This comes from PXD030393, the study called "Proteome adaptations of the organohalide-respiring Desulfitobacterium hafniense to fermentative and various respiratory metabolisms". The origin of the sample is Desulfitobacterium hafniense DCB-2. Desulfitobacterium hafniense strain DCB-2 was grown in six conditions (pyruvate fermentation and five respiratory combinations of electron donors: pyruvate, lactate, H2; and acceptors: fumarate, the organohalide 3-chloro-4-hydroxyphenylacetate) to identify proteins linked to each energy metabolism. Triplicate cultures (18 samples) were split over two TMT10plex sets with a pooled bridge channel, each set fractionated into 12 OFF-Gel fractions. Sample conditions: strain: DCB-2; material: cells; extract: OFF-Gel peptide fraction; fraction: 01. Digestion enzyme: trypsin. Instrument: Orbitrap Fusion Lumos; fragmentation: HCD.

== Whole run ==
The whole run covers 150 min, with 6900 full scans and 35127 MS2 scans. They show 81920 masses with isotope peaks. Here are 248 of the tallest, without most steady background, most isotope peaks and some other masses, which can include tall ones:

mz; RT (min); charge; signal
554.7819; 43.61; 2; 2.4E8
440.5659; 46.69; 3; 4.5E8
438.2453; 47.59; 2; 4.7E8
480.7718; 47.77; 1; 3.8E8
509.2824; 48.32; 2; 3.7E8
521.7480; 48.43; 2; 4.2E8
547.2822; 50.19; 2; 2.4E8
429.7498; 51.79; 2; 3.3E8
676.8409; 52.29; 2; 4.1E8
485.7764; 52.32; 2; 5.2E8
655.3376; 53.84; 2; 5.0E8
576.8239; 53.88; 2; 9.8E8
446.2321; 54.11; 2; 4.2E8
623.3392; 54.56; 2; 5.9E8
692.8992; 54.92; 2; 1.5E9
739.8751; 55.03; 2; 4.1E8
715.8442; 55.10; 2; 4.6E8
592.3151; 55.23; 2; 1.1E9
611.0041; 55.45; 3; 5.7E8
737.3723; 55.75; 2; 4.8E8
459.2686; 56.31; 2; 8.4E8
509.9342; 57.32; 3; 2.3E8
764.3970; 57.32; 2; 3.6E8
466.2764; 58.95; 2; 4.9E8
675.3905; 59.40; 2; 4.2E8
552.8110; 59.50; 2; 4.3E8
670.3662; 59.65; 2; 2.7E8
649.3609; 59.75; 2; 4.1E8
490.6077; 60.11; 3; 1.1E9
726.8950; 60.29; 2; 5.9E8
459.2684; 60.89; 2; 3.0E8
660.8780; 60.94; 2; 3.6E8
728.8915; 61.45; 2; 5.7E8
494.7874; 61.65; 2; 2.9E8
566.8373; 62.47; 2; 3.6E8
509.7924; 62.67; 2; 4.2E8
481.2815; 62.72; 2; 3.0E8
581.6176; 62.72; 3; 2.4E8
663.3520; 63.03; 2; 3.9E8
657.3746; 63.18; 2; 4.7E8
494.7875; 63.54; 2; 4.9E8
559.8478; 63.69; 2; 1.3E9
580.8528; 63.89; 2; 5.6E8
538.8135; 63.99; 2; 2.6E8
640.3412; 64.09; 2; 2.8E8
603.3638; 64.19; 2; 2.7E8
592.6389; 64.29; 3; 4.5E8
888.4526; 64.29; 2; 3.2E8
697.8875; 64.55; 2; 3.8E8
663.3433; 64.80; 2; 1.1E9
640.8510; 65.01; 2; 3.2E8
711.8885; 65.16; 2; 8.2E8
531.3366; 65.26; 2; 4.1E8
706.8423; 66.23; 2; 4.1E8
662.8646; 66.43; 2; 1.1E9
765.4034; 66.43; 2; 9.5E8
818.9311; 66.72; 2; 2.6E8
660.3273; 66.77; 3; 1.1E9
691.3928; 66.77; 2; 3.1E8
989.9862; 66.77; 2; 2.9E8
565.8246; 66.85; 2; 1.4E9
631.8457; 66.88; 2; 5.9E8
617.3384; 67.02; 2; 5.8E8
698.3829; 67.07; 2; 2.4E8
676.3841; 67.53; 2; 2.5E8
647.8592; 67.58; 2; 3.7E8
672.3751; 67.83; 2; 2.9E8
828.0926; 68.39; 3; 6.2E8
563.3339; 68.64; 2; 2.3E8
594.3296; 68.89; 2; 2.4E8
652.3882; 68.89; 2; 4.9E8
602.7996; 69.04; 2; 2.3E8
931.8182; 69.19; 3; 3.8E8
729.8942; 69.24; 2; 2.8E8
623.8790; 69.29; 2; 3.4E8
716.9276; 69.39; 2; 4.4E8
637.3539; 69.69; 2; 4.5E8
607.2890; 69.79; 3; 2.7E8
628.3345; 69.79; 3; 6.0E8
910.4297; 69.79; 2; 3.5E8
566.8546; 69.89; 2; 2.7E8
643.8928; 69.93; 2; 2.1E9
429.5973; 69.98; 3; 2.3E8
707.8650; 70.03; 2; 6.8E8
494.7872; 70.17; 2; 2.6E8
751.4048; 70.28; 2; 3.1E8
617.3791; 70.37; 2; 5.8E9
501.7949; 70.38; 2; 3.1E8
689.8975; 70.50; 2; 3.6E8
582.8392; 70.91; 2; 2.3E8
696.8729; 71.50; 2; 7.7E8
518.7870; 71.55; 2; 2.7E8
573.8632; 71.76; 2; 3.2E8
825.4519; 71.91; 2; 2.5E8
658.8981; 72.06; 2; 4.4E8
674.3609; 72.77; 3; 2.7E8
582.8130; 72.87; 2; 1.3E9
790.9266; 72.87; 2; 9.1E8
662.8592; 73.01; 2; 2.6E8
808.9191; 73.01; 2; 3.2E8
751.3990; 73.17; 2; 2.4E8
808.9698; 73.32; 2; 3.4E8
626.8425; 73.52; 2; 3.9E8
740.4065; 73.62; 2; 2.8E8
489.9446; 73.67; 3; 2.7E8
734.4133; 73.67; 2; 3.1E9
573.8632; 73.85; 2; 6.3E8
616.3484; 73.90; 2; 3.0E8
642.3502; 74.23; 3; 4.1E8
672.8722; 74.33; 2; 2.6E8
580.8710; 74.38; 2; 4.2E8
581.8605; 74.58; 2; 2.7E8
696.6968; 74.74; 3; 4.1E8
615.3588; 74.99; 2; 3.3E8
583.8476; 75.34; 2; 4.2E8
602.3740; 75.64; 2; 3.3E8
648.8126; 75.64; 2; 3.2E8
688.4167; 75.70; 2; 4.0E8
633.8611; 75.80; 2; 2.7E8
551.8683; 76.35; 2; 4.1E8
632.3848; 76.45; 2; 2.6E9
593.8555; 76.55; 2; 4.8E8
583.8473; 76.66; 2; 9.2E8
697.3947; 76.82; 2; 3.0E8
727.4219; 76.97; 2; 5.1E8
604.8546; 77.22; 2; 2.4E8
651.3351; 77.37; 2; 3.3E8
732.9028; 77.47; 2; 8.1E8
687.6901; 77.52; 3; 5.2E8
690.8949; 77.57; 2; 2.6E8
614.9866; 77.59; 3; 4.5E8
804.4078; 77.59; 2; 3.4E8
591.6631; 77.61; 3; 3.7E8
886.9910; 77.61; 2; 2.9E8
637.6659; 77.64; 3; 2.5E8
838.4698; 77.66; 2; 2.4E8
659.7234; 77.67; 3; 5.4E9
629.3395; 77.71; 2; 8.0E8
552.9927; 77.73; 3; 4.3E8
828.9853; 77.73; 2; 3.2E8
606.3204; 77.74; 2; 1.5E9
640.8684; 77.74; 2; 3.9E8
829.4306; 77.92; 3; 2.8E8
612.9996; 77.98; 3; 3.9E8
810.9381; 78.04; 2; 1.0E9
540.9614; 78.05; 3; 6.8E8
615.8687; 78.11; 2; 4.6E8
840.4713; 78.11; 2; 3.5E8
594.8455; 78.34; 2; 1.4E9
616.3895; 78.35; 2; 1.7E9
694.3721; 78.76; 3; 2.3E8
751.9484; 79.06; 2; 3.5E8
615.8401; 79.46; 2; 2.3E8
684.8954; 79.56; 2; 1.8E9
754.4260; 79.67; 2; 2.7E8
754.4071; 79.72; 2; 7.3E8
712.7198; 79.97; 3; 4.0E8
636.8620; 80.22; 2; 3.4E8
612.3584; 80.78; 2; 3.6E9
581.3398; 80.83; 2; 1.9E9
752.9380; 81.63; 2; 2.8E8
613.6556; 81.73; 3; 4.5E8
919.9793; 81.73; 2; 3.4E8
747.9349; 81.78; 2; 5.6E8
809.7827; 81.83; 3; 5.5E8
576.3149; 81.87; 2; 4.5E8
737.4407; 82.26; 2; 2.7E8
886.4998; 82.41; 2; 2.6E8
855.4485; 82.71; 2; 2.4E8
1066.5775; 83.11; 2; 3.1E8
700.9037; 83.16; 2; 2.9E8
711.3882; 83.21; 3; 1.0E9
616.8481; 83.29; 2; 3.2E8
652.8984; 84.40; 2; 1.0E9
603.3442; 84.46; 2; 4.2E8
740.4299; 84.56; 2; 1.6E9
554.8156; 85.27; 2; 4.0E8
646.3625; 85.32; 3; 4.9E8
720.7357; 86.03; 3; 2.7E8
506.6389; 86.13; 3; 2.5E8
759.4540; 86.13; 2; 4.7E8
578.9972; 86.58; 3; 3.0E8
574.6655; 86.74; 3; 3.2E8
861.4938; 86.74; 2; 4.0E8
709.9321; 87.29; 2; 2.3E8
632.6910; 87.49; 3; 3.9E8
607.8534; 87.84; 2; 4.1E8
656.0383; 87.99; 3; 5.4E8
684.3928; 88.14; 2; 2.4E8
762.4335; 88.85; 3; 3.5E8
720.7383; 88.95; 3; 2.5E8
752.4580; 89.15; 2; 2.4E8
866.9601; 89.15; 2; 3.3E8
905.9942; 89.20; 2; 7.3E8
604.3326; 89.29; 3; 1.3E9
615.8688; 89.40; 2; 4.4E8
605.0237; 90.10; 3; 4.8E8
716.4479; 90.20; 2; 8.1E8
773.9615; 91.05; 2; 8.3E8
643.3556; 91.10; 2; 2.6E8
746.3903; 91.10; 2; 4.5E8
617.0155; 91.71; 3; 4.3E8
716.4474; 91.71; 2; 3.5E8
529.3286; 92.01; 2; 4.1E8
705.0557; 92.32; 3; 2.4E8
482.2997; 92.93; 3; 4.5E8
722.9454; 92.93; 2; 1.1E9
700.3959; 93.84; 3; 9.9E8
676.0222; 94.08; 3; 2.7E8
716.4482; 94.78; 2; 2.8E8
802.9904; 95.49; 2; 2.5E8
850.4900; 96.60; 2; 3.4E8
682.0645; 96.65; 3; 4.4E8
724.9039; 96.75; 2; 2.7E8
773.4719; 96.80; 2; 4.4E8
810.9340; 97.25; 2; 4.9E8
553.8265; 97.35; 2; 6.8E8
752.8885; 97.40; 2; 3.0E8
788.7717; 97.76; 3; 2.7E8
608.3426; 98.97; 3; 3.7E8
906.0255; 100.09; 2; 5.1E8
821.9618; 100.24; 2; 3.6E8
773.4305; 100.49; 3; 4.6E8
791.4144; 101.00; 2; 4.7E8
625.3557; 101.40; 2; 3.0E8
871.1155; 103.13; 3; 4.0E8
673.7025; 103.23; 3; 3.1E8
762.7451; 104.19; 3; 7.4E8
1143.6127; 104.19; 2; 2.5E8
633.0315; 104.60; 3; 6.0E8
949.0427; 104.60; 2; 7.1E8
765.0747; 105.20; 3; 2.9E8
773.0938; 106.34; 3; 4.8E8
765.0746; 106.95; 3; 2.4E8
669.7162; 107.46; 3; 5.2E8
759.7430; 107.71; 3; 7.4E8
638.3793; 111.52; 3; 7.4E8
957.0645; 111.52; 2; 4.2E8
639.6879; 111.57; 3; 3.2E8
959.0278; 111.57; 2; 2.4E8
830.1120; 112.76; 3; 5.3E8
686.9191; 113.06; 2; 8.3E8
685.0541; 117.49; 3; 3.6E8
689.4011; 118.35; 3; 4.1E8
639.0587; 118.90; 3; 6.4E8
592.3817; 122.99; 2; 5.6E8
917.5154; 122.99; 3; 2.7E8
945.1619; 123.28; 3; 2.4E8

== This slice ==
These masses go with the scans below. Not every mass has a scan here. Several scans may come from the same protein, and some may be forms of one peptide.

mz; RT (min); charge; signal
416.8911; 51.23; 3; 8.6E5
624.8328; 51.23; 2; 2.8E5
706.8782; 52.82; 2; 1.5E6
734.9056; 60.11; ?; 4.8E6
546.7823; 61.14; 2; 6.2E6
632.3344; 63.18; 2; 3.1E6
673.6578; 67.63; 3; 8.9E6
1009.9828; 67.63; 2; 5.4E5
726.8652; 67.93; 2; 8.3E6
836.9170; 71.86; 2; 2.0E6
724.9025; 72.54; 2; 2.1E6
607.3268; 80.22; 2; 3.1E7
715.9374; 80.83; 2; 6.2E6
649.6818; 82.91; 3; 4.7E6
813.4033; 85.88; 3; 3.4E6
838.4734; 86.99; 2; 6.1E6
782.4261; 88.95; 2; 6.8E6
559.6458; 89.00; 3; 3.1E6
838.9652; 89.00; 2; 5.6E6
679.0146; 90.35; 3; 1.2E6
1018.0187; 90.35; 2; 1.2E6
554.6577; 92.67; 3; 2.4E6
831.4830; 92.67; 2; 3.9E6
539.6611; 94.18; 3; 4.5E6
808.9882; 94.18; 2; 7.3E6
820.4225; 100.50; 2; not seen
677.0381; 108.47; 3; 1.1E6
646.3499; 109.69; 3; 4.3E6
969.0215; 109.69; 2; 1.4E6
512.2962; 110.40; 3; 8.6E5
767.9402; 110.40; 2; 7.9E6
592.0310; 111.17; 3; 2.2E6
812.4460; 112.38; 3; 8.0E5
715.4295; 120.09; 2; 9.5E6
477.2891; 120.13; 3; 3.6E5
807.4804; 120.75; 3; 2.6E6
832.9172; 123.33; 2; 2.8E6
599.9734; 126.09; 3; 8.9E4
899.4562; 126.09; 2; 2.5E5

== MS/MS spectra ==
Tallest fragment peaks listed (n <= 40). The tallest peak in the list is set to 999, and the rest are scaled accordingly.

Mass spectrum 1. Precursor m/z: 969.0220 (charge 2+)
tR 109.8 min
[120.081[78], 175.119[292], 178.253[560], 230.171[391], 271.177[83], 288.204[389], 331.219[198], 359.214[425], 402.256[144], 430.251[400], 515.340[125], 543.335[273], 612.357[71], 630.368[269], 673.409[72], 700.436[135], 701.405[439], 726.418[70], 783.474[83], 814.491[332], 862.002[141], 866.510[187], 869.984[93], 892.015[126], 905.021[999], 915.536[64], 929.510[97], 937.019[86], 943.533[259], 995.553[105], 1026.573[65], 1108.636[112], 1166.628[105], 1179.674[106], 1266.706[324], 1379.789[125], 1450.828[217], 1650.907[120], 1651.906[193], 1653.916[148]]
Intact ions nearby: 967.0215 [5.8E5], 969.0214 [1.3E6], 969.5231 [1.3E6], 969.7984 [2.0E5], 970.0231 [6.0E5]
Matches:
  [+229.1629]-EALSALEM[+15.9949]M[+15.9949]GLLEIR	99%
Interpreted peaks:
mz,ion
175.119,y1
230.171,cleaved tag
271.177,y2-NH3
288.204,y2
331.219,a1
359.214,b1
402.256,a2
430.251,b2
515.340,a3
543.335,b3
612.357,b4-H2O
630.368,b4
673.409,a5
700.436,y6
701.405,b5
783.474,y7-CH4SO
814.491,b6
915.536,a7
937.019,prec-CH4SO^2+
943.533,b7
1026.573,b8-CH4SO

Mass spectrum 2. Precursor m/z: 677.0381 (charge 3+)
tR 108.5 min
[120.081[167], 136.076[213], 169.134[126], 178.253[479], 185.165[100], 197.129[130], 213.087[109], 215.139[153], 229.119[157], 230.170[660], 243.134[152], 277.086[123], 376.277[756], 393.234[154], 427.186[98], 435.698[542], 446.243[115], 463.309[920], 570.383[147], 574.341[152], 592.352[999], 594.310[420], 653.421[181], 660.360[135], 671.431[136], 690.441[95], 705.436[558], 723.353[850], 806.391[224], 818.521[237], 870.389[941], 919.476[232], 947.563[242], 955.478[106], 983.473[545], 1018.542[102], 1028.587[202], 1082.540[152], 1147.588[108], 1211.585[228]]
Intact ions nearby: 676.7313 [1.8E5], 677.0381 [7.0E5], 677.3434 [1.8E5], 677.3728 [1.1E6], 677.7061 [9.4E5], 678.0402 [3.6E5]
Matches:
  [+229.1629]-YSNEM[+15.9949]LVELIESK[+229.1629]	99%
Interpreted peaks:
mz,ion
136.076,Y immonium
215.139,int(EL-CO)
229.119,int(VE)
230.170,cleaved tag
243.134,int(EL)
277.086,int(EM[+15.9949])
376.277,y1
393.234,b1
463.309,y2
574.341,y3-H2O
592.352,y3
594.310,b3
705.436,y4
723.353,b4
806.391,b5-CH4SO
818.521,y5
870.389,b5
919.476,b6-CH4SO
947.563,y6
955.478,a6
983.473,b6
1018.542,b7-CH4SO
1082.540,b7
1147.588,b8-CH4SO
1211.585,b8

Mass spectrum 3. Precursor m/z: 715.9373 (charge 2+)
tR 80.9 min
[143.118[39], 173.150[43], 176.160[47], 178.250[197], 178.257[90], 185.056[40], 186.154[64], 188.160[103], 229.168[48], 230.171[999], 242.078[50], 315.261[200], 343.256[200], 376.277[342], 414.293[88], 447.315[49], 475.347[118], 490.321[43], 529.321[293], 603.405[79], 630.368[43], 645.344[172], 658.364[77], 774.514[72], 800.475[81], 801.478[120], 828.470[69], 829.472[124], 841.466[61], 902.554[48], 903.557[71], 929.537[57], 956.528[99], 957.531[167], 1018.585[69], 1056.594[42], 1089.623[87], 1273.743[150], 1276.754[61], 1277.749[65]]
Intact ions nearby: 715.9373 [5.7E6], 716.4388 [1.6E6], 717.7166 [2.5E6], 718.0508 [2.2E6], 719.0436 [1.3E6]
Matches:
  [+229.1629]-LADEGLQVK[+229.1629]	99%
Interpreted peaks:
mz,ion
230.171,cleaved tag
315.261,a1
343.256,b1
376.277,y1
414.293,b2
475.347,y2
529.321,b3
603.405,y3
630.368,a4
658.364,b4
800.475,a6
828.470,b6
902.554,y6
956.528,b7

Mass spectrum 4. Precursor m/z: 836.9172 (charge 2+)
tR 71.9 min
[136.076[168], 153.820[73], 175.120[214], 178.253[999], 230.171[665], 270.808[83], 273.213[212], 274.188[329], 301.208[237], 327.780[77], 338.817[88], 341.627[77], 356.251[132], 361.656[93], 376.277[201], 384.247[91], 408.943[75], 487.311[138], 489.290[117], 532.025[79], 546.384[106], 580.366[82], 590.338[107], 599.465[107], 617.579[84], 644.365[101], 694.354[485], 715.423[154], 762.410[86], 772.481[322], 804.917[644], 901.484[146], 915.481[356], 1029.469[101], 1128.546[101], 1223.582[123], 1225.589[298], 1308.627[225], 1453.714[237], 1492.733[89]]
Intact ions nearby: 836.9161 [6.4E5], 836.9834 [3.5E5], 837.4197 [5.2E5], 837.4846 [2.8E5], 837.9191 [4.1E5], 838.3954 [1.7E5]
Matches:
  [+229.1629]-AM[+15.9949]PVGYDYAGEVR	99%
Interpreted peaks:
mz,ion
136.076,Y immonium
175.120,y1
230.171,cleaved tag
273.213,a1
274.188,y2
301.208,b1
384.247,b2-CH4SO
580.366,b4-CH4SO
644.365,b4
694.354,y6
804.917,prec-CH4SO^2+
915.481,b7-CH4SO
1029.469,y9
1128.546,y10
1225.589,y11
1308.627,y12-CH4SO

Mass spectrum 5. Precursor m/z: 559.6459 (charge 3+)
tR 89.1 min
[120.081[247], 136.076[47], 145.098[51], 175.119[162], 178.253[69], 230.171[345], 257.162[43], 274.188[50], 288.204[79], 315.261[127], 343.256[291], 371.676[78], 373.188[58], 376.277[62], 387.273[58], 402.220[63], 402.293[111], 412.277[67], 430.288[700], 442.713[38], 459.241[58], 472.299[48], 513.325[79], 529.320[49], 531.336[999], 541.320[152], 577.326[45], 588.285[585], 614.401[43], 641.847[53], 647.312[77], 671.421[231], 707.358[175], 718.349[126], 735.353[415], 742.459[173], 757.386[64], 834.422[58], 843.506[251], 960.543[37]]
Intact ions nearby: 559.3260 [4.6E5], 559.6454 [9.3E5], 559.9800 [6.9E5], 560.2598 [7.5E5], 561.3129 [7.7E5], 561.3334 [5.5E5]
Matches:
  [+229.1629]-GDGQ[+0.9840]FVTAGNIIVR	99%
Interpreted peaks:
mz,ion
120.081,F immonium
175.119,y1
230.171,cleaved tag
257.162,y2-NH3
274.188,y2
387.273,y3
402.220,b2
459.241,b3
588.285,b4
614.401,y5
671.421,y6
707.358,a5
735.353,b5
742.459,y7
834.422,b6
843.506,y8

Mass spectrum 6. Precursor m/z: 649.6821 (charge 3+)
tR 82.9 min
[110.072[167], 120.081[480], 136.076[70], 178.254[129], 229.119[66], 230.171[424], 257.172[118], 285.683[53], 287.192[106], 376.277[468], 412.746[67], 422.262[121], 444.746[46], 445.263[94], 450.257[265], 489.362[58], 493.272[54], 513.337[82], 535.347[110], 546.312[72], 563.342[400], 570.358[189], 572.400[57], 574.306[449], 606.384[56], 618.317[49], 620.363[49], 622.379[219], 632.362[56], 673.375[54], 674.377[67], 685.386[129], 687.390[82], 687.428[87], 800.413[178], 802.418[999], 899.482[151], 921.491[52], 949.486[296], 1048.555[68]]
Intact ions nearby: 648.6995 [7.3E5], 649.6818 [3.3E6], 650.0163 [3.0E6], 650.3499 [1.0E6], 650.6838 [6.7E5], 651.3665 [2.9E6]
Matches:
  [+229.1629]-GSAEIDFVVDDGHK[+229.1629]	99%
Interpreted peaks:
mz,ion
110.072,H immonium
120.081,F immonium
229.119,int(ID)
230.171,cleaved tag
257.172,y2^2+
285.683,y3^2+
287.192,b1
376.277,y1
445.263,b3
513.337,y2
546.312,a4
570.358,y3
574.306,b4
685.386,y4
687.390,b5
800.413,y5
802.418,b6
899.482,y6
921.491,a7
949.486,b7
1048.555,b8

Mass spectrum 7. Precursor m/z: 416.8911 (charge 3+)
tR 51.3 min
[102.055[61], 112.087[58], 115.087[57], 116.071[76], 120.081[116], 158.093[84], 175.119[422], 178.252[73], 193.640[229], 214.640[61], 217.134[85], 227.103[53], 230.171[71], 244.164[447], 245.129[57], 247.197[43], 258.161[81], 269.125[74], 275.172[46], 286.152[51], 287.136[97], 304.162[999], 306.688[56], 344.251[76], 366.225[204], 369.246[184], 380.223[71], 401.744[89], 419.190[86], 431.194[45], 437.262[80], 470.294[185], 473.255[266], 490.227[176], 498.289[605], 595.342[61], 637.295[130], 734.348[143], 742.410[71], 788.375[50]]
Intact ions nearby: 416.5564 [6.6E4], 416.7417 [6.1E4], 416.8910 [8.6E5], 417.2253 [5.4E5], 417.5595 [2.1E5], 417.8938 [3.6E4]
Matches:
  [+229.1629]-REPFADER	99%
Interpreted peaks:
mz,ion
102.055,E immonium
112.087,R-NH3 immonium
120.081,F immonium
158.093,y1-NH3
175.119,y1
193.640,b1^2+
217.134,int(PF-CO)
227.103,int(EP)
230.171,cleaved tag
245.129,int(PF)
258.161,b2^2+
286.152,y2-H2O
287.136,y2-NH3
304.162,y2
306.688,b3^2+
380.223,b4^2+
419.190,y3
431.194,int(PFAD)
473.255,b6^2+
490.227,y4
498.289,b2-NH3
595.342,b3-NH3
637.295,y5
734.348,y6
742.410,b4-NH3

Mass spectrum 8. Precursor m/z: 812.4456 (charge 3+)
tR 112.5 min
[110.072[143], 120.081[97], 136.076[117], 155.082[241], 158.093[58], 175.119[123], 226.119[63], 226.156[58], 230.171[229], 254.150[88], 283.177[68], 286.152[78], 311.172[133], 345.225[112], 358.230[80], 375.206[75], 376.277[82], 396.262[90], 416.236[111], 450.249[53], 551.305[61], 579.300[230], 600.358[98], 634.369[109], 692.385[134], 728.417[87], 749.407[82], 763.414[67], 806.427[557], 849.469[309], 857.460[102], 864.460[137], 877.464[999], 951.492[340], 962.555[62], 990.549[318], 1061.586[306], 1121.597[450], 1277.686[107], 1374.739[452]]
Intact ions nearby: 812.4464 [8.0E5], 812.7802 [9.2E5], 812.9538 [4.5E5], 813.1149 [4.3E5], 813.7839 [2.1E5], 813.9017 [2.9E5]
Matches:
  [+229.1629]-GEYLGGAIAPGVGISTEALFQR	99%
Interpreted peaks:
mz,ion
120.081,F immonium
136.076,Y immonium
155.082,int(PG)
158.093,y1-NH3
175.119,y1
226.119,int(APG)
230.171,cleaved tag
254.150,int(PGV)
286.152,y2-NH3
311.172,int(PGVG)
416.236,b2
450.249,y3
551.305,a3
579.300,b3
634.369,y5
692.385,b4
749.407,b5
763.414,y6
806.427,b6
849.469,a7
864.460,y7
877.464,b7
951.492,y8
962.555,a8
990.549,b8
1061.586,b9
1121.597,y10
1277.686,y12
1374.739,y13

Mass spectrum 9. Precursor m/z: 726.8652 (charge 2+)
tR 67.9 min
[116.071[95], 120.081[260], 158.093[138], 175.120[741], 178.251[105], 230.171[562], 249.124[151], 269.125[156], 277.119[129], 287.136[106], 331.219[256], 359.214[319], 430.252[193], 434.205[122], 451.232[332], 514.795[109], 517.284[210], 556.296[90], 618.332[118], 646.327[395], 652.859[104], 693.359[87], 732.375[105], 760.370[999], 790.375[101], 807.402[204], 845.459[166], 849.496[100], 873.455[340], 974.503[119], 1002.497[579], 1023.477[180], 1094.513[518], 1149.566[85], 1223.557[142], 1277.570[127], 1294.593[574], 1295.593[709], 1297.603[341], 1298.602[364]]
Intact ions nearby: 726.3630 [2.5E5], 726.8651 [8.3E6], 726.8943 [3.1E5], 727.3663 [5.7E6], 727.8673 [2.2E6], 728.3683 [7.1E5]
Matches:
  [+229.1629]-EASENLEFER	99%
Interpreted peaks:
mz,ion
120.081,F immonium
158.093,y1-NH3
175.120,y1
230.171,cleaved tag
249.124,int(EF-CO)
277.119,int(EF)
287.136,y2-NH3
331.219,a1
359.214,b1
430.252,b2
434.205,y3-NH3
451.232,y3
517.284,b3
618.332,a4
646.327,b4
693.359,y5
732.375,a5
760.370,b5
790.375,y6-NH3
807.402,y6
845.459,a6
873.455,b6
974.503,a7
1002.497,b7
1023.477,y8
1094.513,y9
1149.566,b8

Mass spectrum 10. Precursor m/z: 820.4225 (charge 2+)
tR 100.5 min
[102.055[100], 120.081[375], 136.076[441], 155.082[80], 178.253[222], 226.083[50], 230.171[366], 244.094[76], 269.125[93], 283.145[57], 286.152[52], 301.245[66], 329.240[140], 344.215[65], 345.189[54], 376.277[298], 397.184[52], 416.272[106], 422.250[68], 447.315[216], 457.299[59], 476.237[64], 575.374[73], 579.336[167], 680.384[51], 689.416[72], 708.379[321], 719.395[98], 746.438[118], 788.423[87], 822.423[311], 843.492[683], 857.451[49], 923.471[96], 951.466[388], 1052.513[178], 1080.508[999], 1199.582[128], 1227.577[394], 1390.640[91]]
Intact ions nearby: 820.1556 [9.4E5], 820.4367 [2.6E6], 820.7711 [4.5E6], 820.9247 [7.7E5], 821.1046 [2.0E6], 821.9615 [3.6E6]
Matches:
  [+229.1629]-NLFDLNGLDM[+15.9949]SR	90%
Interpreted peaks:
mz,ion
120.081,F immonium
230.171,cleaved tag
344.215,b1
345.189,y3-CH4SO
457.299,b2
719.395,b4
788.423,prec-CH4SO^2+
857.451,y8-CH4SO
Another precursor seems to contribute: [+229.1629]-VSYENEEFYLLPGNQAK[+229.1629] (3+), giving y1 376.277, b2 416.272, y2 447.315, y3 575.374, b3 579.336, y4 689.416, b4 708.379, y5 746.438, b5 822.423, y6 843.492, b6 951.466, b7 1080.508, b8 1227.577, b9 1390.640

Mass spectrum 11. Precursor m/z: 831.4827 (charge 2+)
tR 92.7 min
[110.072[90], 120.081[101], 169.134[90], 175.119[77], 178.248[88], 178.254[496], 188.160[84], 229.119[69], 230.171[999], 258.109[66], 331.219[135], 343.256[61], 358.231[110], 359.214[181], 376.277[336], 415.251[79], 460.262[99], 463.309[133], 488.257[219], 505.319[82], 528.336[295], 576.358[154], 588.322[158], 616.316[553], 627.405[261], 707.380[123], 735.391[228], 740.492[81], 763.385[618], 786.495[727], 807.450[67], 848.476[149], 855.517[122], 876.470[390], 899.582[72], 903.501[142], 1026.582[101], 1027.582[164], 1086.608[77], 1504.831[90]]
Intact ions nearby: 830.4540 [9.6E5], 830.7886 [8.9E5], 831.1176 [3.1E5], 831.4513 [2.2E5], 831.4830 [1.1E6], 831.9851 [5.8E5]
Matches:
  [+229.1629]-EEQFIPLAEK[+229.1629]	99%
Interpreted peaks:
mz,ion
120.081,F immonium
230.171,cleaved tag
258.109,int(EQ)
331.219,a1
359.214,b1
376.277,y1
460.262,a2
488.257,b2
505.319,y2
576.358,y3
588.322,a3
616.316,b3
735.391,a4
763.385,b4
786.495,y5
848.476,a5
876.470,b5
899.582,y6
1086.608,b7

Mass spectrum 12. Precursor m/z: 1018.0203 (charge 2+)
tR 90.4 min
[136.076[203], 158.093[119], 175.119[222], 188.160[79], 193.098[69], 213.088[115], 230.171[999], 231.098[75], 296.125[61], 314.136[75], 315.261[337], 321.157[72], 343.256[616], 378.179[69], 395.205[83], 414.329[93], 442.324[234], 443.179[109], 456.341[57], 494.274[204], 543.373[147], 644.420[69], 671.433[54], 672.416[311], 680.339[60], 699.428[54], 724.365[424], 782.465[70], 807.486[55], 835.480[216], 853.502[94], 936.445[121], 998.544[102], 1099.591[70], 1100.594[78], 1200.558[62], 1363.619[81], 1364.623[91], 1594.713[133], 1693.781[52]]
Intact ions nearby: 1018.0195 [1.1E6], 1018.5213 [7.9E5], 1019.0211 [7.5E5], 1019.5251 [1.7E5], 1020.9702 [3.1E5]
Matches:
  [+229.1629]-LVTEYYTPDTEVGYR	99%
Interpreted peaks:
mz,ion
136.076,Y immonium
158.093,y1-NH3
175.119,y1
213.088,int(PD)
230.171,cleaved tag
231.098,int(TE)
296.125,int(TPD-H2O)
314.136,int(TPD)
315.261,a1
321.157,y2-NH3
343.256,b1
378.179,y3-NH3
395.205,y3
414.329,a2
442.324,b2
443.179,int(PDTE)
494.274,y4
543.373,b3
644.420,a4
672.416,b4
724.365,y6
807.486,a5
835.480,b5
936.445,y8
998.544,b6
1099.591,b7
1100.594,b7 iso1
1200.558,y10
1363.619,y11
1364.623,y11 iso1

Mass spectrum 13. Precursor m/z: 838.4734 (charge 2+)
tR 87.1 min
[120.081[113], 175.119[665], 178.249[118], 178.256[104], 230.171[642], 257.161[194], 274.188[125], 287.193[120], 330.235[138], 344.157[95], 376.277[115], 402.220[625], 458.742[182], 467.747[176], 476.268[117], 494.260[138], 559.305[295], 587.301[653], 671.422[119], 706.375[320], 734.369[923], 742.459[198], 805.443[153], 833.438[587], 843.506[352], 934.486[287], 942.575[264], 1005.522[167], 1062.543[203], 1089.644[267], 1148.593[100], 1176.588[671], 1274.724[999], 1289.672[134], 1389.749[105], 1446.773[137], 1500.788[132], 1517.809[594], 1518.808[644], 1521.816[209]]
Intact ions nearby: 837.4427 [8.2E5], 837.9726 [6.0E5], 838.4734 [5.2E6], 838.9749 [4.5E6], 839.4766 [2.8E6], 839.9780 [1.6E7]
Compared with scan 5, the neutral mass is about 0.98 Da lighter. Recurring here: scan 5's b2, y1, y2, y6, y7 and y8. Moved by the same mass: that scan's b4 to 587.301, b5 to 734.369, b6 to 833.438.
Matches:
  [+229.1629]-GDGQFVTAGNIIVR	99%
Interpreted peaks:
mz,ion
120.081,F immonium
175.119,y1
230.171,cleaved tag
257.161,y2-NH3
274.188,y2
287.193,b1
344.157,int(TAGN)
402.220,b2
559.305,a4
587.301,b4
671.422,y6
706.375,a5
734.369,b5
742.459,y7
805.443,a6
833.438,b6
843.506,y8
934.486,b7
942.575,y9
1005.522,b8
1062.543,b9
1089.644,y10
1148.593,a10
1176.588,b10
1274.724,y12
1289.672,b11
1389.749,y13

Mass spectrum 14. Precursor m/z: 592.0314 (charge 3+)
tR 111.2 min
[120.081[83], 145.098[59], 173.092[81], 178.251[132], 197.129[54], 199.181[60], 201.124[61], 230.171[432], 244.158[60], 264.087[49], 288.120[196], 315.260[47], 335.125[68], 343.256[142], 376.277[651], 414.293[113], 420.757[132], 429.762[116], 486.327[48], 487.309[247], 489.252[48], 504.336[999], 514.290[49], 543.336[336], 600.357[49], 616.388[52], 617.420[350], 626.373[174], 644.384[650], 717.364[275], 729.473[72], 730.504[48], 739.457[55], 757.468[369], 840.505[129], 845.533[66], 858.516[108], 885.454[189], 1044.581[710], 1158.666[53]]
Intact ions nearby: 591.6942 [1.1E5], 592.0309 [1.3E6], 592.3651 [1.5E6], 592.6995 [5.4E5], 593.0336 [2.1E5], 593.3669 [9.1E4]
Matches:
  [+229.1629]-LAETLTADLIQK[+229.1629]	99%
Interpreted peaks:
mz,ion
145.098,int(TA-CO)
173.092,int(TA)
230.171,cleaved tag
244.158,y2-NH3^2+
288.120,int(TAD)
315.260,a1
343.256,b1
376.277,y1
414.293,b2
486.327,y2-H2O
487.309,y2-NH3
504.336,y2
543.336,b3
616.388,a4
617.420,y3
626.373,b4-H2O
644.384,b4
729.473,a5
730.504,y4
739.457,b5-H2O
757.468,b5
840.505,b6-H2O
845.533,y5
858.516,b6
1044.581,b8

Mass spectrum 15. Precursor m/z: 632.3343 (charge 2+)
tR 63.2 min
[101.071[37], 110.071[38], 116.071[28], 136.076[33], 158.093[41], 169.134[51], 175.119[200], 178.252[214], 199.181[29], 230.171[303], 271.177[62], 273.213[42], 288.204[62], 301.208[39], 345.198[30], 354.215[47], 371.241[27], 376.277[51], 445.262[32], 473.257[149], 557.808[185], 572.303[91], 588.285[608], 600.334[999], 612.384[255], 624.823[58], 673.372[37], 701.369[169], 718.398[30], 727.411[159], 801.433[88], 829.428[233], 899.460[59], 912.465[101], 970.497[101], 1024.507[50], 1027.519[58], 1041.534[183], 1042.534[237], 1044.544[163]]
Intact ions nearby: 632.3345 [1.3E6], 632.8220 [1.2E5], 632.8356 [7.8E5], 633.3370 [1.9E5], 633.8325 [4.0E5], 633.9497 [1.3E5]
Matches:
  [+229.1629]-AGDDLQM[+15.9949]IR	99%
Interpreted peaks:
mz,ion
101.071,Q immonium
158.093,y1-NH3
175.119,y1
230.171,cleaved tag
271.177,y2-NH3
273.213,a1
288.204,y2
301.208,b1
371.241,y3-CH4SO
445.262,a3
473.257,b3
588.285,b4
600.334,prec-CH4SO^2+
612.384,y5-CH4SO
673.372,a5
701.369,b5
727.411,y6-CH4SO
801.433,a6
829.428,b6
899.460,y8-CH4SO
912.465,b7-CH4SO

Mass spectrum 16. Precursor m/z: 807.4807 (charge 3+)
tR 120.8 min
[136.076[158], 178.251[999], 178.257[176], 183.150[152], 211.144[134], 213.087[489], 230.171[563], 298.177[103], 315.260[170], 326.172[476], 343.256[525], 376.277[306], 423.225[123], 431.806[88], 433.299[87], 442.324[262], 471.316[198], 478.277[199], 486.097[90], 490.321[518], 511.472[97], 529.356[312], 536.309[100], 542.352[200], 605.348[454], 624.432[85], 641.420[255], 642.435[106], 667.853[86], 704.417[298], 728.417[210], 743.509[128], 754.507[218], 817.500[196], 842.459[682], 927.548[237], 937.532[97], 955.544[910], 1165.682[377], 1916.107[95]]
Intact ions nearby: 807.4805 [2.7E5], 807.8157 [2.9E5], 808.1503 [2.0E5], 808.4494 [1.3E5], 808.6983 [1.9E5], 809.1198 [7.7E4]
Matches:
  [+229.1629]-LQQENLPLPDLILVDGGK[+229.1629]	99%
Interpreted peaks:
mz,ion
183.150,int(LP-CO)
211.144,int(LP)
213.087,int(PD)
230.171,cleaved tag
315.260,a1
326.172,int(LPD)
343.256,b1
376.277,y1
423.225,int(PLPD)
433.299,y2
471.316,b2
490.321,y3
536.309,int(PLPDL)
605.348,y4
704.417,y5
728.417,b4
817.500,y6
842.459,b5
927.548,a6
937.532,b6-H2O
955.544,b6
1165.682,b8

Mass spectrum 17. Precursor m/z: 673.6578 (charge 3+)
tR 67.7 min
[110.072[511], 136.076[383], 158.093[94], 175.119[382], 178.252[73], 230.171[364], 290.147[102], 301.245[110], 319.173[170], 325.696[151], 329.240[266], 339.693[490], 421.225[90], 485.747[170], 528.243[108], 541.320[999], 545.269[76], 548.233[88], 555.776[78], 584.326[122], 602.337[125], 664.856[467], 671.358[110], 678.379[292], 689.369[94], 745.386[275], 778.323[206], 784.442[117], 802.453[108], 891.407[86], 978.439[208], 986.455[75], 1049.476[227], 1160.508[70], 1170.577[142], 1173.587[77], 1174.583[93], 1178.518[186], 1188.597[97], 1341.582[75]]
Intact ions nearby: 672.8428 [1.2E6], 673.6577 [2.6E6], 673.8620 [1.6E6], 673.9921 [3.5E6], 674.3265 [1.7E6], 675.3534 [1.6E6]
Matches:
  [+229.1629]-VPDHYEASITEEEDR	99%
Interpreted peaks:
mz,ion
110.072,H immonium
136.076,Y immonium
158.093,y1-NH3
175.119,y1
230.171,cleaved tag
290.147,y2
301.245,a1
329.240,b1
339.693,b4^2+
421.225,b5^2+
485.747,b6^2+
541.320,b3
548.233,y4
555.776,b8-H2O^2+
678.379,b4
778.323,y6
891.407,y7
978.439,y8
1049.476,y9
1160.508,y10-H2O
1178.518,y10
1341.582,y11

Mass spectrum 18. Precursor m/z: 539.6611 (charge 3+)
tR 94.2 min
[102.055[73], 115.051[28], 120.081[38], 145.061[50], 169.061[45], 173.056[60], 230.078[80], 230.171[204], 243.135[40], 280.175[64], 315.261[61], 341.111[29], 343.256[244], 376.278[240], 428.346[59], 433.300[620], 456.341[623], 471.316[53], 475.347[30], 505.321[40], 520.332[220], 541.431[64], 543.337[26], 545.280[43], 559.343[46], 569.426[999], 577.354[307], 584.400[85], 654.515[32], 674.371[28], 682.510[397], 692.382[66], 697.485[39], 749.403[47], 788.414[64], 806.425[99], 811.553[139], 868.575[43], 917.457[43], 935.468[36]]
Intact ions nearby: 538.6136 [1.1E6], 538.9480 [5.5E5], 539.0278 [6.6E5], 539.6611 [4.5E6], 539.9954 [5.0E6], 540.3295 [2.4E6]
Matches:
  [+229.1629]-LIIIEGGDGSGK[+229.1629]	99%
Interpreted peaks:
mz,ion
102.055,E immonium
115.051,int(GG)
145.061,int(GS)
173.056,int(GD)
230.078,int(GGD)
230.171,cleaved tag
243.135,int(IE)
280.175,y4-H2O^2+
315.261,a1
343.256,b1
376.278,y1
428.346,a2
433.300,y2
456.341,b2
520.332,y3
541.431,a3
559.343,y4-H2O
569.426,b3
577.354,y4
654.515,a4
674.371,y5-H2O
682.510,b4
692.382,y5
749.403,y6
788.414,y7-H2O
806.425,y7
811.553,b5
868.575,b6
917.457,y8-H2O
935.468,y8

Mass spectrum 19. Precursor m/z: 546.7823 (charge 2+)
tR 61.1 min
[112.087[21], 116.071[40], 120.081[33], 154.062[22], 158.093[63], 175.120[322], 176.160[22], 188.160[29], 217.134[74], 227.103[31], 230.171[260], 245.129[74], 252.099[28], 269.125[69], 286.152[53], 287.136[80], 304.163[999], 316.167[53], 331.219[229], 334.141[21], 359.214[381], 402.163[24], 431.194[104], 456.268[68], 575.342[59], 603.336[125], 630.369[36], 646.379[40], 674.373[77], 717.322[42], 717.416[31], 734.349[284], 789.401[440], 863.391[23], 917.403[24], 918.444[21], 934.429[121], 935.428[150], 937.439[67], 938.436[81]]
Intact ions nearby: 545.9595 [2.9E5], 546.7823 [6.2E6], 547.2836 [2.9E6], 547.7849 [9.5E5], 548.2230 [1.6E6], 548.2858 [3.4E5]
Compared with scan 7, the neutral mass is about 156.10 Da lighter. Recurring here: that scan's y1, y2 and y6.
Matches:
  [+229.1629]-EPFADER	99%
Interpreted peaks:
mz,ion
112.087,R-NH3 immonium
120.081,F immonium
158.093,y1-NH3
175.120,y1
217.134,int(PF-CO)
230.171,cleaved tag
245.129,int(PF)
286.152,y2-H2O
287.136,y2-NH3
304.163,y2
316.167,int(PFA)
331.219,a1
334.141,int(FAD)
359.214,b1
402.163,y3-NH3
431.194,int(PFAD)
456.268,b2
575.342,a3
603.336,b3
646.379,a4
674.373,b4
717.322,y6-NH3
734.349,y6
789.401,b5
918.444,b6

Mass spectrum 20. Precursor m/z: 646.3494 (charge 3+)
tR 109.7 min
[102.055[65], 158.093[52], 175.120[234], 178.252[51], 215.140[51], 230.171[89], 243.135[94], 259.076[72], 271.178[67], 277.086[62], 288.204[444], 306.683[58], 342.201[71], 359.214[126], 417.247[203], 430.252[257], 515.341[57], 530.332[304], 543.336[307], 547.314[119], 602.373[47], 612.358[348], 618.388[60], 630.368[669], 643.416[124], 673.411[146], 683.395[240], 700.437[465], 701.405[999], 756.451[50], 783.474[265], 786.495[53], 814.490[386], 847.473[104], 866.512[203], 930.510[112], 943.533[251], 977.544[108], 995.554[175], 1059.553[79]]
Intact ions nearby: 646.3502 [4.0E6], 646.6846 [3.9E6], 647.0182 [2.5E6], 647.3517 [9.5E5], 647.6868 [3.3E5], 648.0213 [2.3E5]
The same neutral mass as scan 1, in a different charge state and at about the same time. Shared peaks include scan 1's b3, b4, b5, b6, b7, y1, y2 and y6.
Matches:
  [+229.1629]-EALSALEM[+15.9949]M[+15.9949]GLLEIR	99%
Interpreted peaks:
mz,ion
102.055,E immonium
158.093,y1-NH3
175.120,y1
215.140,int(LE-CO)
230.171,cleaved tag
243.135,int(LE)
259.076,int(EM[+15.9949]-H2O)
271.178,y2-NH3
277.086,int(EM[+15.9949])
288.204,y2
359.214,b1
417.247,y3
430.252,b2
515.341,a3
530.332,y4
543.336,b3
602.373,a4
612.358,b4-H2O
630.368,b4
643.416,y5
673.411,a5
683.395,b5-H2O
700.437,y6
701.405,b5
783.474,y7-CH4SO
786.495,a6
814.490,b6
847.473,y7
930.510,y8-CH4SO
943.533,b7
1059.553,y9-CH4SO

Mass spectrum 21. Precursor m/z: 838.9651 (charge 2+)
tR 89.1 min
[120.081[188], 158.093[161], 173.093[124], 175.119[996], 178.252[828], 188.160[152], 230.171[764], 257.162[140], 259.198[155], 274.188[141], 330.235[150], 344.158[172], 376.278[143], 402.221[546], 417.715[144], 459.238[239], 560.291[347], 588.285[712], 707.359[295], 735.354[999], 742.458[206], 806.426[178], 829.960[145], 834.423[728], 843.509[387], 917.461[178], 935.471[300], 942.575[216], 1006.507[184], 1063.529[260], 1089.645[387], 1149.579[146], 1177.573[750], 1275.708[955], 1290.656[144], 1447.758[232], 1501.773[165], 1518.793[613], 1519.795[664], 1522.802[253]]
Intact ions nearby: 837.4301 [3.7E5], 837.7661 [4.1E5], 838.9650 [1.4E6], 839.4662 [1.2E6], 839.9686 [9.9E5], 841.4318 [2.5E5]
The same neutral mass as scan 5, in a different charge state and at about the same time. The peaks in common include scan 5's b3, b4, b5, b6, y1, y2, y7 and y8.
Matches:
  [+229.1629]-GDGQ[+0.9840]FVTAGNIIVR	99%
Interpreted peaks:
mz,ion
120.081,F immonium
158.093,y1-NH3
173.093,int(TA)
175.119,y1
230.171,cleaved tag
257.162,y2-NH3
259.198,a1
274.188,y2
344.158,int(TAGN)
402.221,b2
459.238,b3
560.291,a4
588.285,b4
707.359,a5
735.354,b5
742.458,y7
806.426,a6
829.960,prec-H2O^2+
834.423,b6
843.509,y8
917.461,b7-H2O
935.471,b7
942.575,y9
1006.507,b8
1063.529,b9
1089.645,y10
1149.579,a10
1177.573,b10
1275.708,y12
1290.656,b11

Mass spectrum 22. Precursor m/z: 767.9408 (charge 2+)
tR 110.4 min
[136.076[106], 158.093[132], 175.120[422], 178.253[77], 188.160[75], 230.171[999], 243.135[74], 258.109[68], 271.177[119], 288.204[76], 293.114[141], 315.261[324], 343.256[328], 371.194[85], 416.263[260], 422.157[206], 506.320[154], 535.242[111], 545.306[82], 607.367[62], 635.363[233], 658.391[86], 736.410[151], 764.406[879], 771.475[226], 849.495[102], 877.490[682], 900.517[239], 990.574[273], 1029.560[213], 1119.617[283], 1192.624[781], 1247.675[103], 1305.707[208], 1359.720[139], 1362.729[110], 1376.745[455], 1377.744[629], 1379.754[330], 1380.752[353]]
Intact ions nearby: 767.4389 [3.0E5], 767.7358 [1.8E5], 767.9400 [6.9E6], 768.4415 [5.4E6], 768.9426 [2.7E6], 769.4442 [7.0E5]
Matches:
  [+229.1629]-IYEEIIEQIR	99%
Interpreted peaks:
mz,ion
136.076,Y immonium
158.093,y1-NH3
175.120,y1
230.171,cleaved tag
243.135,int(EI)
258.109,int(EQ)
271.177,y2-NH3
288.204,y2
293.114,int(YE)
315.261,a1
343.256,b1
371.194,int(IEQ)
416.263,y3
422.157,int(YEE)
506.320,b2
535.242,int(YEEI)
545.306,y4
607.367,a3
635.363,b3
658.391,y5
736.410,a4
764.406,b4
771.475,y6
849.495,a5
877.490,b5
900.517,y7
990.574,b6
1029.560,y8
1119.617,b7
1192.624,y9
1247.675,b8

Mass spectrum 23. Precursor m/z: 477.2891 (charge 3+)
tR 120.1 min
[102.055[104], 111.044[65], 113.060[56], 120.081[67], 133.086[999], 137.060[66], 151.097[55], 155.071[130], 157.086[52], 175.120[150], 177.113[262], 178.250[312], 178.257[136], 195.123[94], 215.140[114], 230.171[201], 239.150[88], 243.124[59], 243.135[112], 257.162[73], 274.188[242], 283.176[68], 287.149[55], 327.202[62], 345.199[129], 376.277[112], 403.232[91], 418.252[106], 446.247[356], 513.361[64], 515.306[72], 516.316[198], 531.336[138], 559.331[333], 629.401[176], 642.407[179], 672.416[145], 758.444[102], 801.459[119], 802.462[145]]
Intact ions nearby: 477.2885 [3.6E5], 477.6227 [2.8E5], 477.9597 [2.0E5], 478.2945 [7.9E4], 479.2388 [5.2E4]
Matches:
  [+229.1629]-DTILELLEVR	99%
Interpreted peaks:
mz,ion
102.055,E immonium
175.120,y1
230.171,cleaved tag
257.162,y2-NH3
274.188,y2
345.199,b1
403.232,y3
418.252,a2
446.247,b2
516.316,y4
531.336,a3
559.331,b3
629.401,y5
672.416,b4
758.444,y6
801.459,b5

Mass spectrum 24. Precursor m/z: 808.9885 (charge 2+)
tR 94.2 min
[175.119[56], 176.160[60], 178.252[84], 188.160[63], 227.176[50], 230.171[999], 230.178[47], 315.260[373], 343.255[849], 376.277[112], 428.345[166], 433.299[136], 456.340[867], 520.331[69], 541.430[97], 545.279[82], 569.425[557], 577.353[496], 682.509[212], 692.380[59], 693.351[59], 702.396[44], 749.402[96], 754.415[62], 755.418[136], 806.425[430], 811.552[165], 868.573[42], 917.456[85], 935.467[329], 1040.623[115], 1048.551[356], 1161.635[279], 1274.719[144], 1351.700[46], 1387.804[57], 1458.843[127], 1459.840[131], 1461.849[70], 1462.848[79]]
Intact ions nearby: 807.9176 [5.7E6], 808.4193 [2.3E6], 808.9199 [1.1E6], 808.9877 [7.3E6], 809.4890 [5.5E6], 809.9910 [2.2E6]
The same neutral mass as scan 18, at another charge and at about the same time. The peaks in common include that scan's y1, y2, y3, y4, y5, y6, y7 and y8.
Matches:
  [+229.1629]-LIIIEGGDGSGK[+229.1629]	99%
Interpreted peaks:
mz,ion
227.176,int(II)
230.171,cleaved tag
315.260,a1
343.255,b1
376.277,y1
428.345,a2
433.299,y2
456.340,b2
520.331,y3
541.430,a3
569.425,b3
577.353,y4
682.509,b4
692.380,y5
749.402,y6
806.425,y7
811.552,b5
868.573,b6
917.456,y8-H2O
935.467,y8
1040.623,b8
1048.551,y9
1161.635,y10
1274.719,y11

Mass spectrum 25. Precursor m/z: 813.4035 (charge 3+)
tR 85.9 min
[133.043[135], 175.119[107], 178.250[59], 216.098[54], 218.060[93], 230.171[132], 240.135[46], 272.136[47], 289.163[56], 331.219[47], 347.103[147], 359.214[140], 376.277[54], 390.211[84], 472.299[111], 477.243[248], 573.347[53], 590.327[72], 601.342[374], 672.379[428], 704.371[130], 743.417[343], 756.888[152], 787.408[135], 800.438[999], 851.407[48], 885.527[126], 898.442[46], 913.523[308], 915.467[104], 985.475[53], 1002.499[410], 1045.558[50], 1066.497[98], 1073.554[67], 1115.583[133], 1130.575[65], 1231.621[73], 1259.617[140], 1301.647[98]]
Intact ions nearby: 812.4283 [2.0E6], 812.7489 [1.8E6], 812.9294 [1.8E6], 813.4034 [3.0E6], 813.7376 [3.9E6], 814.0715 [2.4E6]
Matches:
  [+229.1629]-ELEAAGLC[+57.0215]GEISQM[+15.9949]NLSTNR	99%
Interpreted peaks:
mz,ion
133.043,C(cam) immonium
175.119,y1
216.098,int(SQ)
218.060,int(C[+57.0215]G)
230.171,cleaved tag
272.136,y2-NH3
289.163,y2
331.219,a1
347.103,int(C[+57.0215]GE)
359.214,b1
390.211,y3
472.299,b2
477.243,y4
573.347,a3
590.327,y5
601.342,b3
672.379,b4
704.371,y6
743.417,b5
787.408,y7-CH4SO
800.438,b6
851.407,y7
885.527,a7
913.523,b7
915.467,y8-CH4SO
1002.499,y9-CH4SO
1045.558,a8
1066.497,y9
1073.554,b8
1115.583,y10-CH4SO
1130.575,b9
1231.621,a10
1259.617,b10
1301.647,y12-CH4SO

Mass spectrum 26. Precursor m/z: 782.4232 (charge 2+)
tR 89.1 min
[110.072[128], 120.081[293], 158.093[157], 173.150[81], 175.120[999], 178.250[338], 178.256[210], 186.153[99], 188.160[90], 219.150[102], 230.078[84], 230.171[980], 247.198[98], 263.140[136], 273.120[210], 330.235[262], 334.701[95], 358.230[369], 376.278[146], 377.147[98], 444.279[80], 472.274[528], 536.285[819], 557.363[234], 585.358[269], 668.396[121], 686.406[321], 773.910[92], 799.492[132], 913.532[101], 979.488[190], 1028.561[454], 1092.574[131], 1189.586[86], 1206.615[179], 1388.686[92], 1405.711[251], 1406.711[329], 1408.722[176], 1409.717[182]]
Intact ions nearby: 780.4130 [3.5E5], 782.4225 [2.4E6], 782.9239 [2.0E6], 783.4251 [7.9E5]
Matches:
  [+229.1629]-QNITLNDFVDR	99%
Interpreted peaks:
mz,ion
120.081,F immonium
158.093,y1-NH3
175.120,y1
230.078,int(ND)
230.171,cleaved tag
273.120,y2-NH3
330.235,a1
358.230,b1
377.147,int(NDF)
444.279,a2
472.274,b2
536.285,y4
557.363,a3
585.358,b3
668.396,b4-H2O
686.406,b4
773.910,prec-NH3^2+
799.492,b5
913.532,b6
979.488,y8
1028.561,b7
1092.574,y9
1189.586,y10-NH3
1206.615,y10

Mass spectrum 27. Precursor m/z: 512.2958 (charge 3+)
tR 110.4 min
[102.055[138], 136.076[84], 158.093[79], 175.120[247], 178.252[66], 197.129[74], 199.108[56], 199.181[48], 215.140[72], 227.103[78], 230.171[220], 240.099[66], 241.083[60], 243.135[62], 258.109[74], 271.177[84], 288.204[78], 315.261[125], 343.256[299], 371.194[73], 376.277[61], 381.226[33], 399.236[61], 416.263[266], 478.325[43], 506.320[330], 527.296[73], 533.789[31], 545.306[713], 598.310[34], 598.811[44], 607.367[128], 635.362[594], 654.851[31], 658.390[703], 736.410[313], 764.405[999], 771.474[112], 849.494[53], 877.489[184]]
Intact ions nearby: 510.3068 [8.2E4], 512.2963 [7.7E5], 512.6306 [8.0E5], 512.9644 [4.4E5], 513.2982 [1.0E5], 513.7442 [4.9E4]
Same neutral mass as scan 22, in a different charge state and at about the same time. The peaks in common include that scan's b4, b5, y1, y2, y3, y4, y5 and y6.
Matches:
  [+229.1629]-IYEEIIEQIR	99%
Interpreted peaks:
mz,ion
102.055,E immonium
136.076,Y immonium
158.093,y1-NH3
175.120,y1
215.140,int(EI-CO)
230.171,cleaved tag
240.099,int(EQ-H2O)
243.135,int(EI)
258.109,int(EQ)
271.177,y2-NH3
288.204,y2
315.261,a1
343.256,b1
371.194,int(IEQ)
399.236,y3-NH3
416.263,y3
478.325,a2
506.320,b2
527.296,y4-H2O
545.306,y4
607.367,a3
635.362,b3
658.390,y5
736.410,a4
764.405,b4
771.474,y6
849.494,a5
877.489,b5

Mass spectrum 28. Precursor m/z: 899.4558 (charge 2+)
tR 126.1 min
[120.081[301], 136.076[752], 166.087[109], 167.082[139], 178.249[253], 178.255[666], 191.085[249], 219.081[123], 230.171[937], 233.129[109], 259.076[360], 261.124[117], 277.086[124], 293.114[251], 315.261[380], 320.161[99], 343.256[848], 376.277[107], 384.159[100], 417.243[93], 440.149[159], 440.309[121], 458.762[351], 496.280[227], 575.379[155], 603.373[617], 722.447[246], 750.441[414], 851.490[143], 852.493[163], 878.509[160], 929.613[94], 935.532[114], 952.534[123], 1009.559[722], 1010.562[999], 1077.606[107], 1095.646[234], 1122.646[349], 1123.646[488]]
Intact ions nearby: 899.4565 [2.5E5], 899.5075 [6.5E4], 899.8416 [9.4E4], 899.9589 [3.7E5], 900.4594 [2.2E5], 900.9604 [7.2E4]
Matches:
  [+229.1629]-LPYFTTGLYEM[+15.9949]AF	99%
Interpreted peaks:
mz,ion
120.081,F immonium
136.076,Y immonium
166.087,y1
191.085,int(M[+15.9949]A-CO)
219.081,int(M[+15.9949]A)
230.171,cleaved tag
233.129,int(PY-CO)
259.076,int(EM[+15.9949]-H2O)
261.124,int(PY)
277.086,int(EM[+15.9949])
293.114,int(YE)
315.261,a1
320.161,y3-CH4SO
343.256,b1
384.159,y3
440.149,int(YEM[+15.9949])
440.309,b2
575.379,a3
603.373,b3
722.447,a4
750.441,b4
851.490,b5
952.534,b6
1009.559,b7
1122.646,b8
1123.646,b8 iso1

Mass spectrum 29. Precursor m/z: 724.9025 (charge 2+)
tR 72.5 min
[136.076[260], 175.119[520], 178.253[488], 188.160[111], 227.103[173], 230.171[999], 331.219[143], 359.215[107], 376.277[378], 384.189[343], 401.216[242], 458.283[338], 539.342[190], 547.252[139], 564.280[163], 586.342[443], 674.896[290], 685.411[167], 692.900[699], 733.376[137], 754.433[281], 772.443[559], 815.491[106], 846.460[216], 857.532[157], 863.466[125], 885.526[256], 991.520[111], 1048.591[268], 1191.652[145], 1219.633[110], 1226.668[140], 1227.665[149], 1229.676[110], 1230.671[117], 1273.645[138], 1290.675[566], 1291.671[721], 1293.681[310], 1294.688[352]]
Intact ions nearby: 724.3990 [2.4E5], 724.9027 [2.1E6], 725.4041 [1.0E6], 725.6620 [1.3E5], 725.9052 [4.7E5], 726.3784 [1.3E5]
Matches:
  [+229.1629]-K[+100.0160]QVSIYPER	90%
Interpreted peaks:
mz,ion
136.076,Y immonium
175.119,y1
230.171,cleaved tag
384.189,y3-NH3
401.216,y3
458.283,b1
547.252,y4-NH3
564.280,y4
586.342,b2
685.411,b3
754.433,b4-H2O
772.443,b4
857.532,a5
863.466,y7
885.526,b5
991.520,y8
1048.591,b6

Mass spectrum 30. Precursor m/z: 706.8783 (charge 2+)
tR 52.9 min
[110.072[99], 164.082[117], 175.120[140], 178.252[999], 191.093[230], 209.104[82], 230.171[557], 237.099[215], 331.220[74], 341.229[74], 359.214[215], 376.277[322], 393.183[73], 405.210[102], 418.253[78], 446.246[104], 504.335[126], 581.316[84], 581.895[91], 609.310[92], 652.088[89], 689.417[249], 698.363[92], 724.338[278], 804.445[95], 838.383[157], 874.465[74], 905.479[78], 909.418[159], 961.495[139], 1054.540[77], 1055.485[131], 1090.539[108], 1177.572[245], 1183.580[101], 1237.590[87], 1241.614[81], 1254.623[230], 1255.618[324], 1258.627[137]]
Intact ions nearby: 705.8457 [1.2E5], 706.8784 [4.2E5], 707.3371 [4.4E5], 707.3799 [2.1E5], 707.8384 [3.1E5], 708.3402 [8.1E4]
Matches:
  [+229.1629]-ESYDNAQK[+229.1629]	99%
Interpreted peaks:
mz,ion
230.171,cleaved tag
331.220,a1
359.214,b1
376.277,y1
418.253,a2
446.246,b2
504.335,y2
581.316,a3
609.310,b3
689.417,y4
698.363,prec-NH3^2+
724.338,b4
804.445,y5
838.383,b5
909.418,b6
1054.540,y7

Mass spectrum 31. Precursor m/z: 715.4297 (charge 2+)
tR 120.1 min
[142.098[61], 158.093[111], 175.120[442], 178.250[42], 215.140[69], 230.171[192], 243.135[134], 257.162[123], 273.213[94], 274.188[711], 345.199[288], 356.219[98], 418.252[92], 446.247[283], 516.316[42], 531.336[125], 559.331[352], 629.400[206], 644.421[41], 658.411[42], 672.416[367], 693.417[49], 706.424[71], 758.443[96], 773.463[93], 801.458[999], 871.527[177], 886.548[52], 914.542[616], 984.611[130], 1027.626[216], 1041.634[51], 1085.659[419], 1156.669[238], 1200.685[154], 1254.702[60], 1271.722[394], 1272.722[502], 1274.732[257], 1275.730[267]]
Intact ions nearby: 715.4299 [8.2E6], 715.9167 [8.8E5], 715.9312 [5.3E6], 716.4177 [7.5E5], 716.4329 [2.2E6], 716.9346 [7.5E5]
Same neutral mass as scan 23, in a different charge state and at about the same time. Recurring here: that scan's b3, b4, b5, y1, y2, y4, y5 and y6.
Matches:
  [+229.1629]-DTILELLEVR	99%
Interpreted peaks:
mz,ion
158.093,y1-NH3
175.120,y1
215.140,int(TI)
230.171,cleaved tag
243.135,int(LE)
257.162,y2-NH3
274.188,y2
345.199,b1
356.219,int(ILE)
418.252,a2
446.247,b2
516.316,y4
531.336,a3
559.331,b3
629.400,y5
644.421,a4
672.416,b4
706.424,prec-H2O^2+
758.443,y6
773.463,a5
801.458,b5
871.527,y7
886.548,a6
914.542,b6
984.611,y8
1027.626,b7
1085.659,y9
1156.669,b8

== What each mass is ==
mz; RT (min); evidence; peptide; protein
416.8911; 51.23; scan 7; [+229.1629]-REPFADER; dTDP-4-dehydrorhamnose 3,5-epimerase (B8FTT7)
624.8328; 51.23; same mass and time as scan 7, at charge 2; [+229.1629]-REPFADER; dTDP-4-dehydrorhamnose 3,5-epimerase (B8FTT7)
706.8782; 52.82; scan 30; [+229.1629]-ESYDNAQK[+229.1629]; tmk
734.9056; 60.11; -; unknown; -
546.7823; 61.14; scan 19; [+229.1629]-EPFADER; dTDP-4-dehydrorhamnose 3,5-epimerase (B8FTT7)
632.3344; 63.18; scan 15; [+229.1629]-AGDDLQM[+15.9949]IR; DUF445 domain-containing protein (B8FWM8)
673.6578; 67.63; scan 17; [+229.1629]-VPDHYEASITEEEDR; Arylsulfotransferase (B8FRJ0)
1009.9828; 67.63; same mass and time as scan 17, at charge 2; [+229.1629]-VPDHYEASITEEEDR; Arylsulfotransferase (B8FRJ0)
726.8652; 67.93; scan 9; [+229.1629]-EASENLEFER; uvrC
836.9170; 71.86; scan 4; [+229.1629]-AM[+15.9949]PVGYDYAGEVR; Arylsulfotransferase (B8FRJ0)
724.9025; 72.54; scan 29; [+229.1629]-K[+100.0160]QVSIYPER; rpmA
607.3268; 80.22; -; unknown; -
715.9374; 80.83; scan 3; [+229.1629]-LADEGLQVK[+229.1629]; tmk
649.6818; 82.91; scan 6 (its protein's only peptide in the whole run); [+229.1629]-GSAEIDFVVDDGHK[+229.1629]; ATPase (B8FR21) (rests on one peptide)
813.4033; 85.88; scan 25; [+229.1629]-ELEAAGLC[+57.0215]GEISQM[+15.9949]NLSTNR; dTDP-4-dehydrorhamnose 3,5-epimerase (B8FTT7)
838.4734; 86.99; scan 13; [+229.1629]-GDGQFVTAGNIIVR; rpmA
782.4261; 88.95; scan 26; [+229.1629]-QNITLNDFVDR; uvrC
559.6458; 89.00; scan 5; [+229.1629]-GDGQ[+0.9840]FVTAGNIIVR; rpmA
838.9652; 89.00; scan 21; [+229.1629]-GDGQ[+0.9840]FVTAGNIIVR; rpmA
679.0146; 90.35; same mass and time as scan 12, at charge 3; [+229.1629]-LVTEYYTPDTEVGYR; dTDP-4-dehydrorhamnose 3,5-epimerase (B8FTT7)
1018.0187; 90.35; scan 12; [+229.1629]-LVTEYYTPDTEVGYR; dTDP-4-dehydrorhamnose 3,5-epimerase (B8FTT7)
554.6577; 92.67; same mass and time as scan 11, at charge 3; [+229.1629]-EEQFIPLAEK[+229.1629]; DUF445 domain-containing protein (B8FWM8)
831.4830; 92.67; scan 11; [+229.1629]-EEQFIPLAEK[+229.1629]; DUF445 domain-containing protein (B8FWM8)
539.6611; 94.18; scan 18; [+229.1629]-LIIIEGGDGSGK[+229.1629]; tmk
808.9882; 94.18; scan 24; [+229.1629]-LIIIEGGDGSGK[+229.1629]; tmk
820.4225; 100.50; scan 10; [+229.1629]-NLFDLNGLDM[+15.9949]SR; coaX
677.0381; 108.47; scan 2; [+229.1629]-YSNEM[+15.9949]LVELIESK[+229.1629]; DUF445 domain-containing protein (B8FWM8)
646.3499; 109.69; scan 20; [+229.1629]-EALSALEM[+15.9949]M[+15.9949]GLLEIR; GntR domain protein (B8FPJ1)
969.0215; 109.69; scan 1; [+229.1629]-EALSALEM[+15.9949]M[+15.9949]GLLEIR; GntR domain protein (B8FPJ1)
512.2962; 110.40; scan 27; [+229.1629]-IYEEIIEQIR; GntR domain protein (B8FPJ1)
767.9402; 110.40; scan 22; [+229.1629]-IYEEIIEQIR; GntR domain protein (B8FPJ1)
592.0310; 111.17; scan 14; [+229.1629]-LAETLTADLIQK[+229.1629]; DUF445 domain-containing protein (B8FWM8)
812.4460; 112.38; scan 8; [+229.1629]-GEYLGGAIAPGVGISTEALFQR; coaX
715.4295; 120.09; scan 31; [+229.1629]-DTILELLEVR; GntR domain protein (B8FPJ1)
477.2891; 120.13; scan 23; [+229.1629]-DTILELLEVR; GntR domain protein (B8FPJ1)
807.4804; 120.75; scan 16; [+229.1629]-LQQENLPLPDLILVDGGK[+229.1629]; uvrC
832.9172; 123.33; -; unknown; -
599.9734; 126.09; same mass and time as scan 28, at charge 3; [+229.1629]-LPYFTTGLYEM[+15.9949]AF; Arylsulfotransferase (B8FRJ0)
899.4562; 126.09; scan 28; [+229.1629]-LPYFTTGLYEM[+15.9949]AF; Arylsulfotransferase (B8FRJ0)

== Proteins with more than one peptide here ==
- Scans 1, 20, 22, 23, 27 and 31: 3 peptides of GntR domain protein (Dhaf_3405, B8FPJ1). These scans cover residues 11-20, 53-67 and 95-104 of its 239 residues.
- Scans 2, 11, 14 and 15: 4 peptides of DUF445 domain-containing protein (Dhaf_4525, B8FWM8). These scans cover residues 175-184, 288-299 and 364-385 of its 407 residues.
- Scans 3, 18, 24 and 30: 3 peptides of Thymidylate kinase (tmk, B8FZX7). These scans cover residues 4-15, 26-34 and 179-186 of its 225 residues.
- Scans 4, 17 and 28: 3 peptides of Arylsulfotransferase (Dhaf_3734, B8FRJ0). These scans cover residues 150-162, 191-203 and 530-544 of its 628 residues.
- Scans 5, 13, 21 and 29: 2 peptides of Large ribosomal subunit protein bL27 (rpmA, B8FUS1). These scans cover residues 34-47 and 85-93 of its 98 residues.
- Scans 7, 12, 19 and 25: 4 peptides of dTDP-4-dehydrorhamnose 3,5-epimerase (Dhaf_4171, B8FTT7). These scans cover residues 16-23, 34-53 and 133-147 of its 178 residues.
- Scans 8 and 10: 2 peptides of Type III pantothenate kinase (coaX, B8FZE5). These scans cover residues 45-56 and 143-164 of its 258 residues.
- Scans 9, 16 and 26: 3 peptides of UvrABC system protein C (uvrC, Q24WC0). These scans cover residues 223-232, 250-260 and 450-467 of its 607 residues.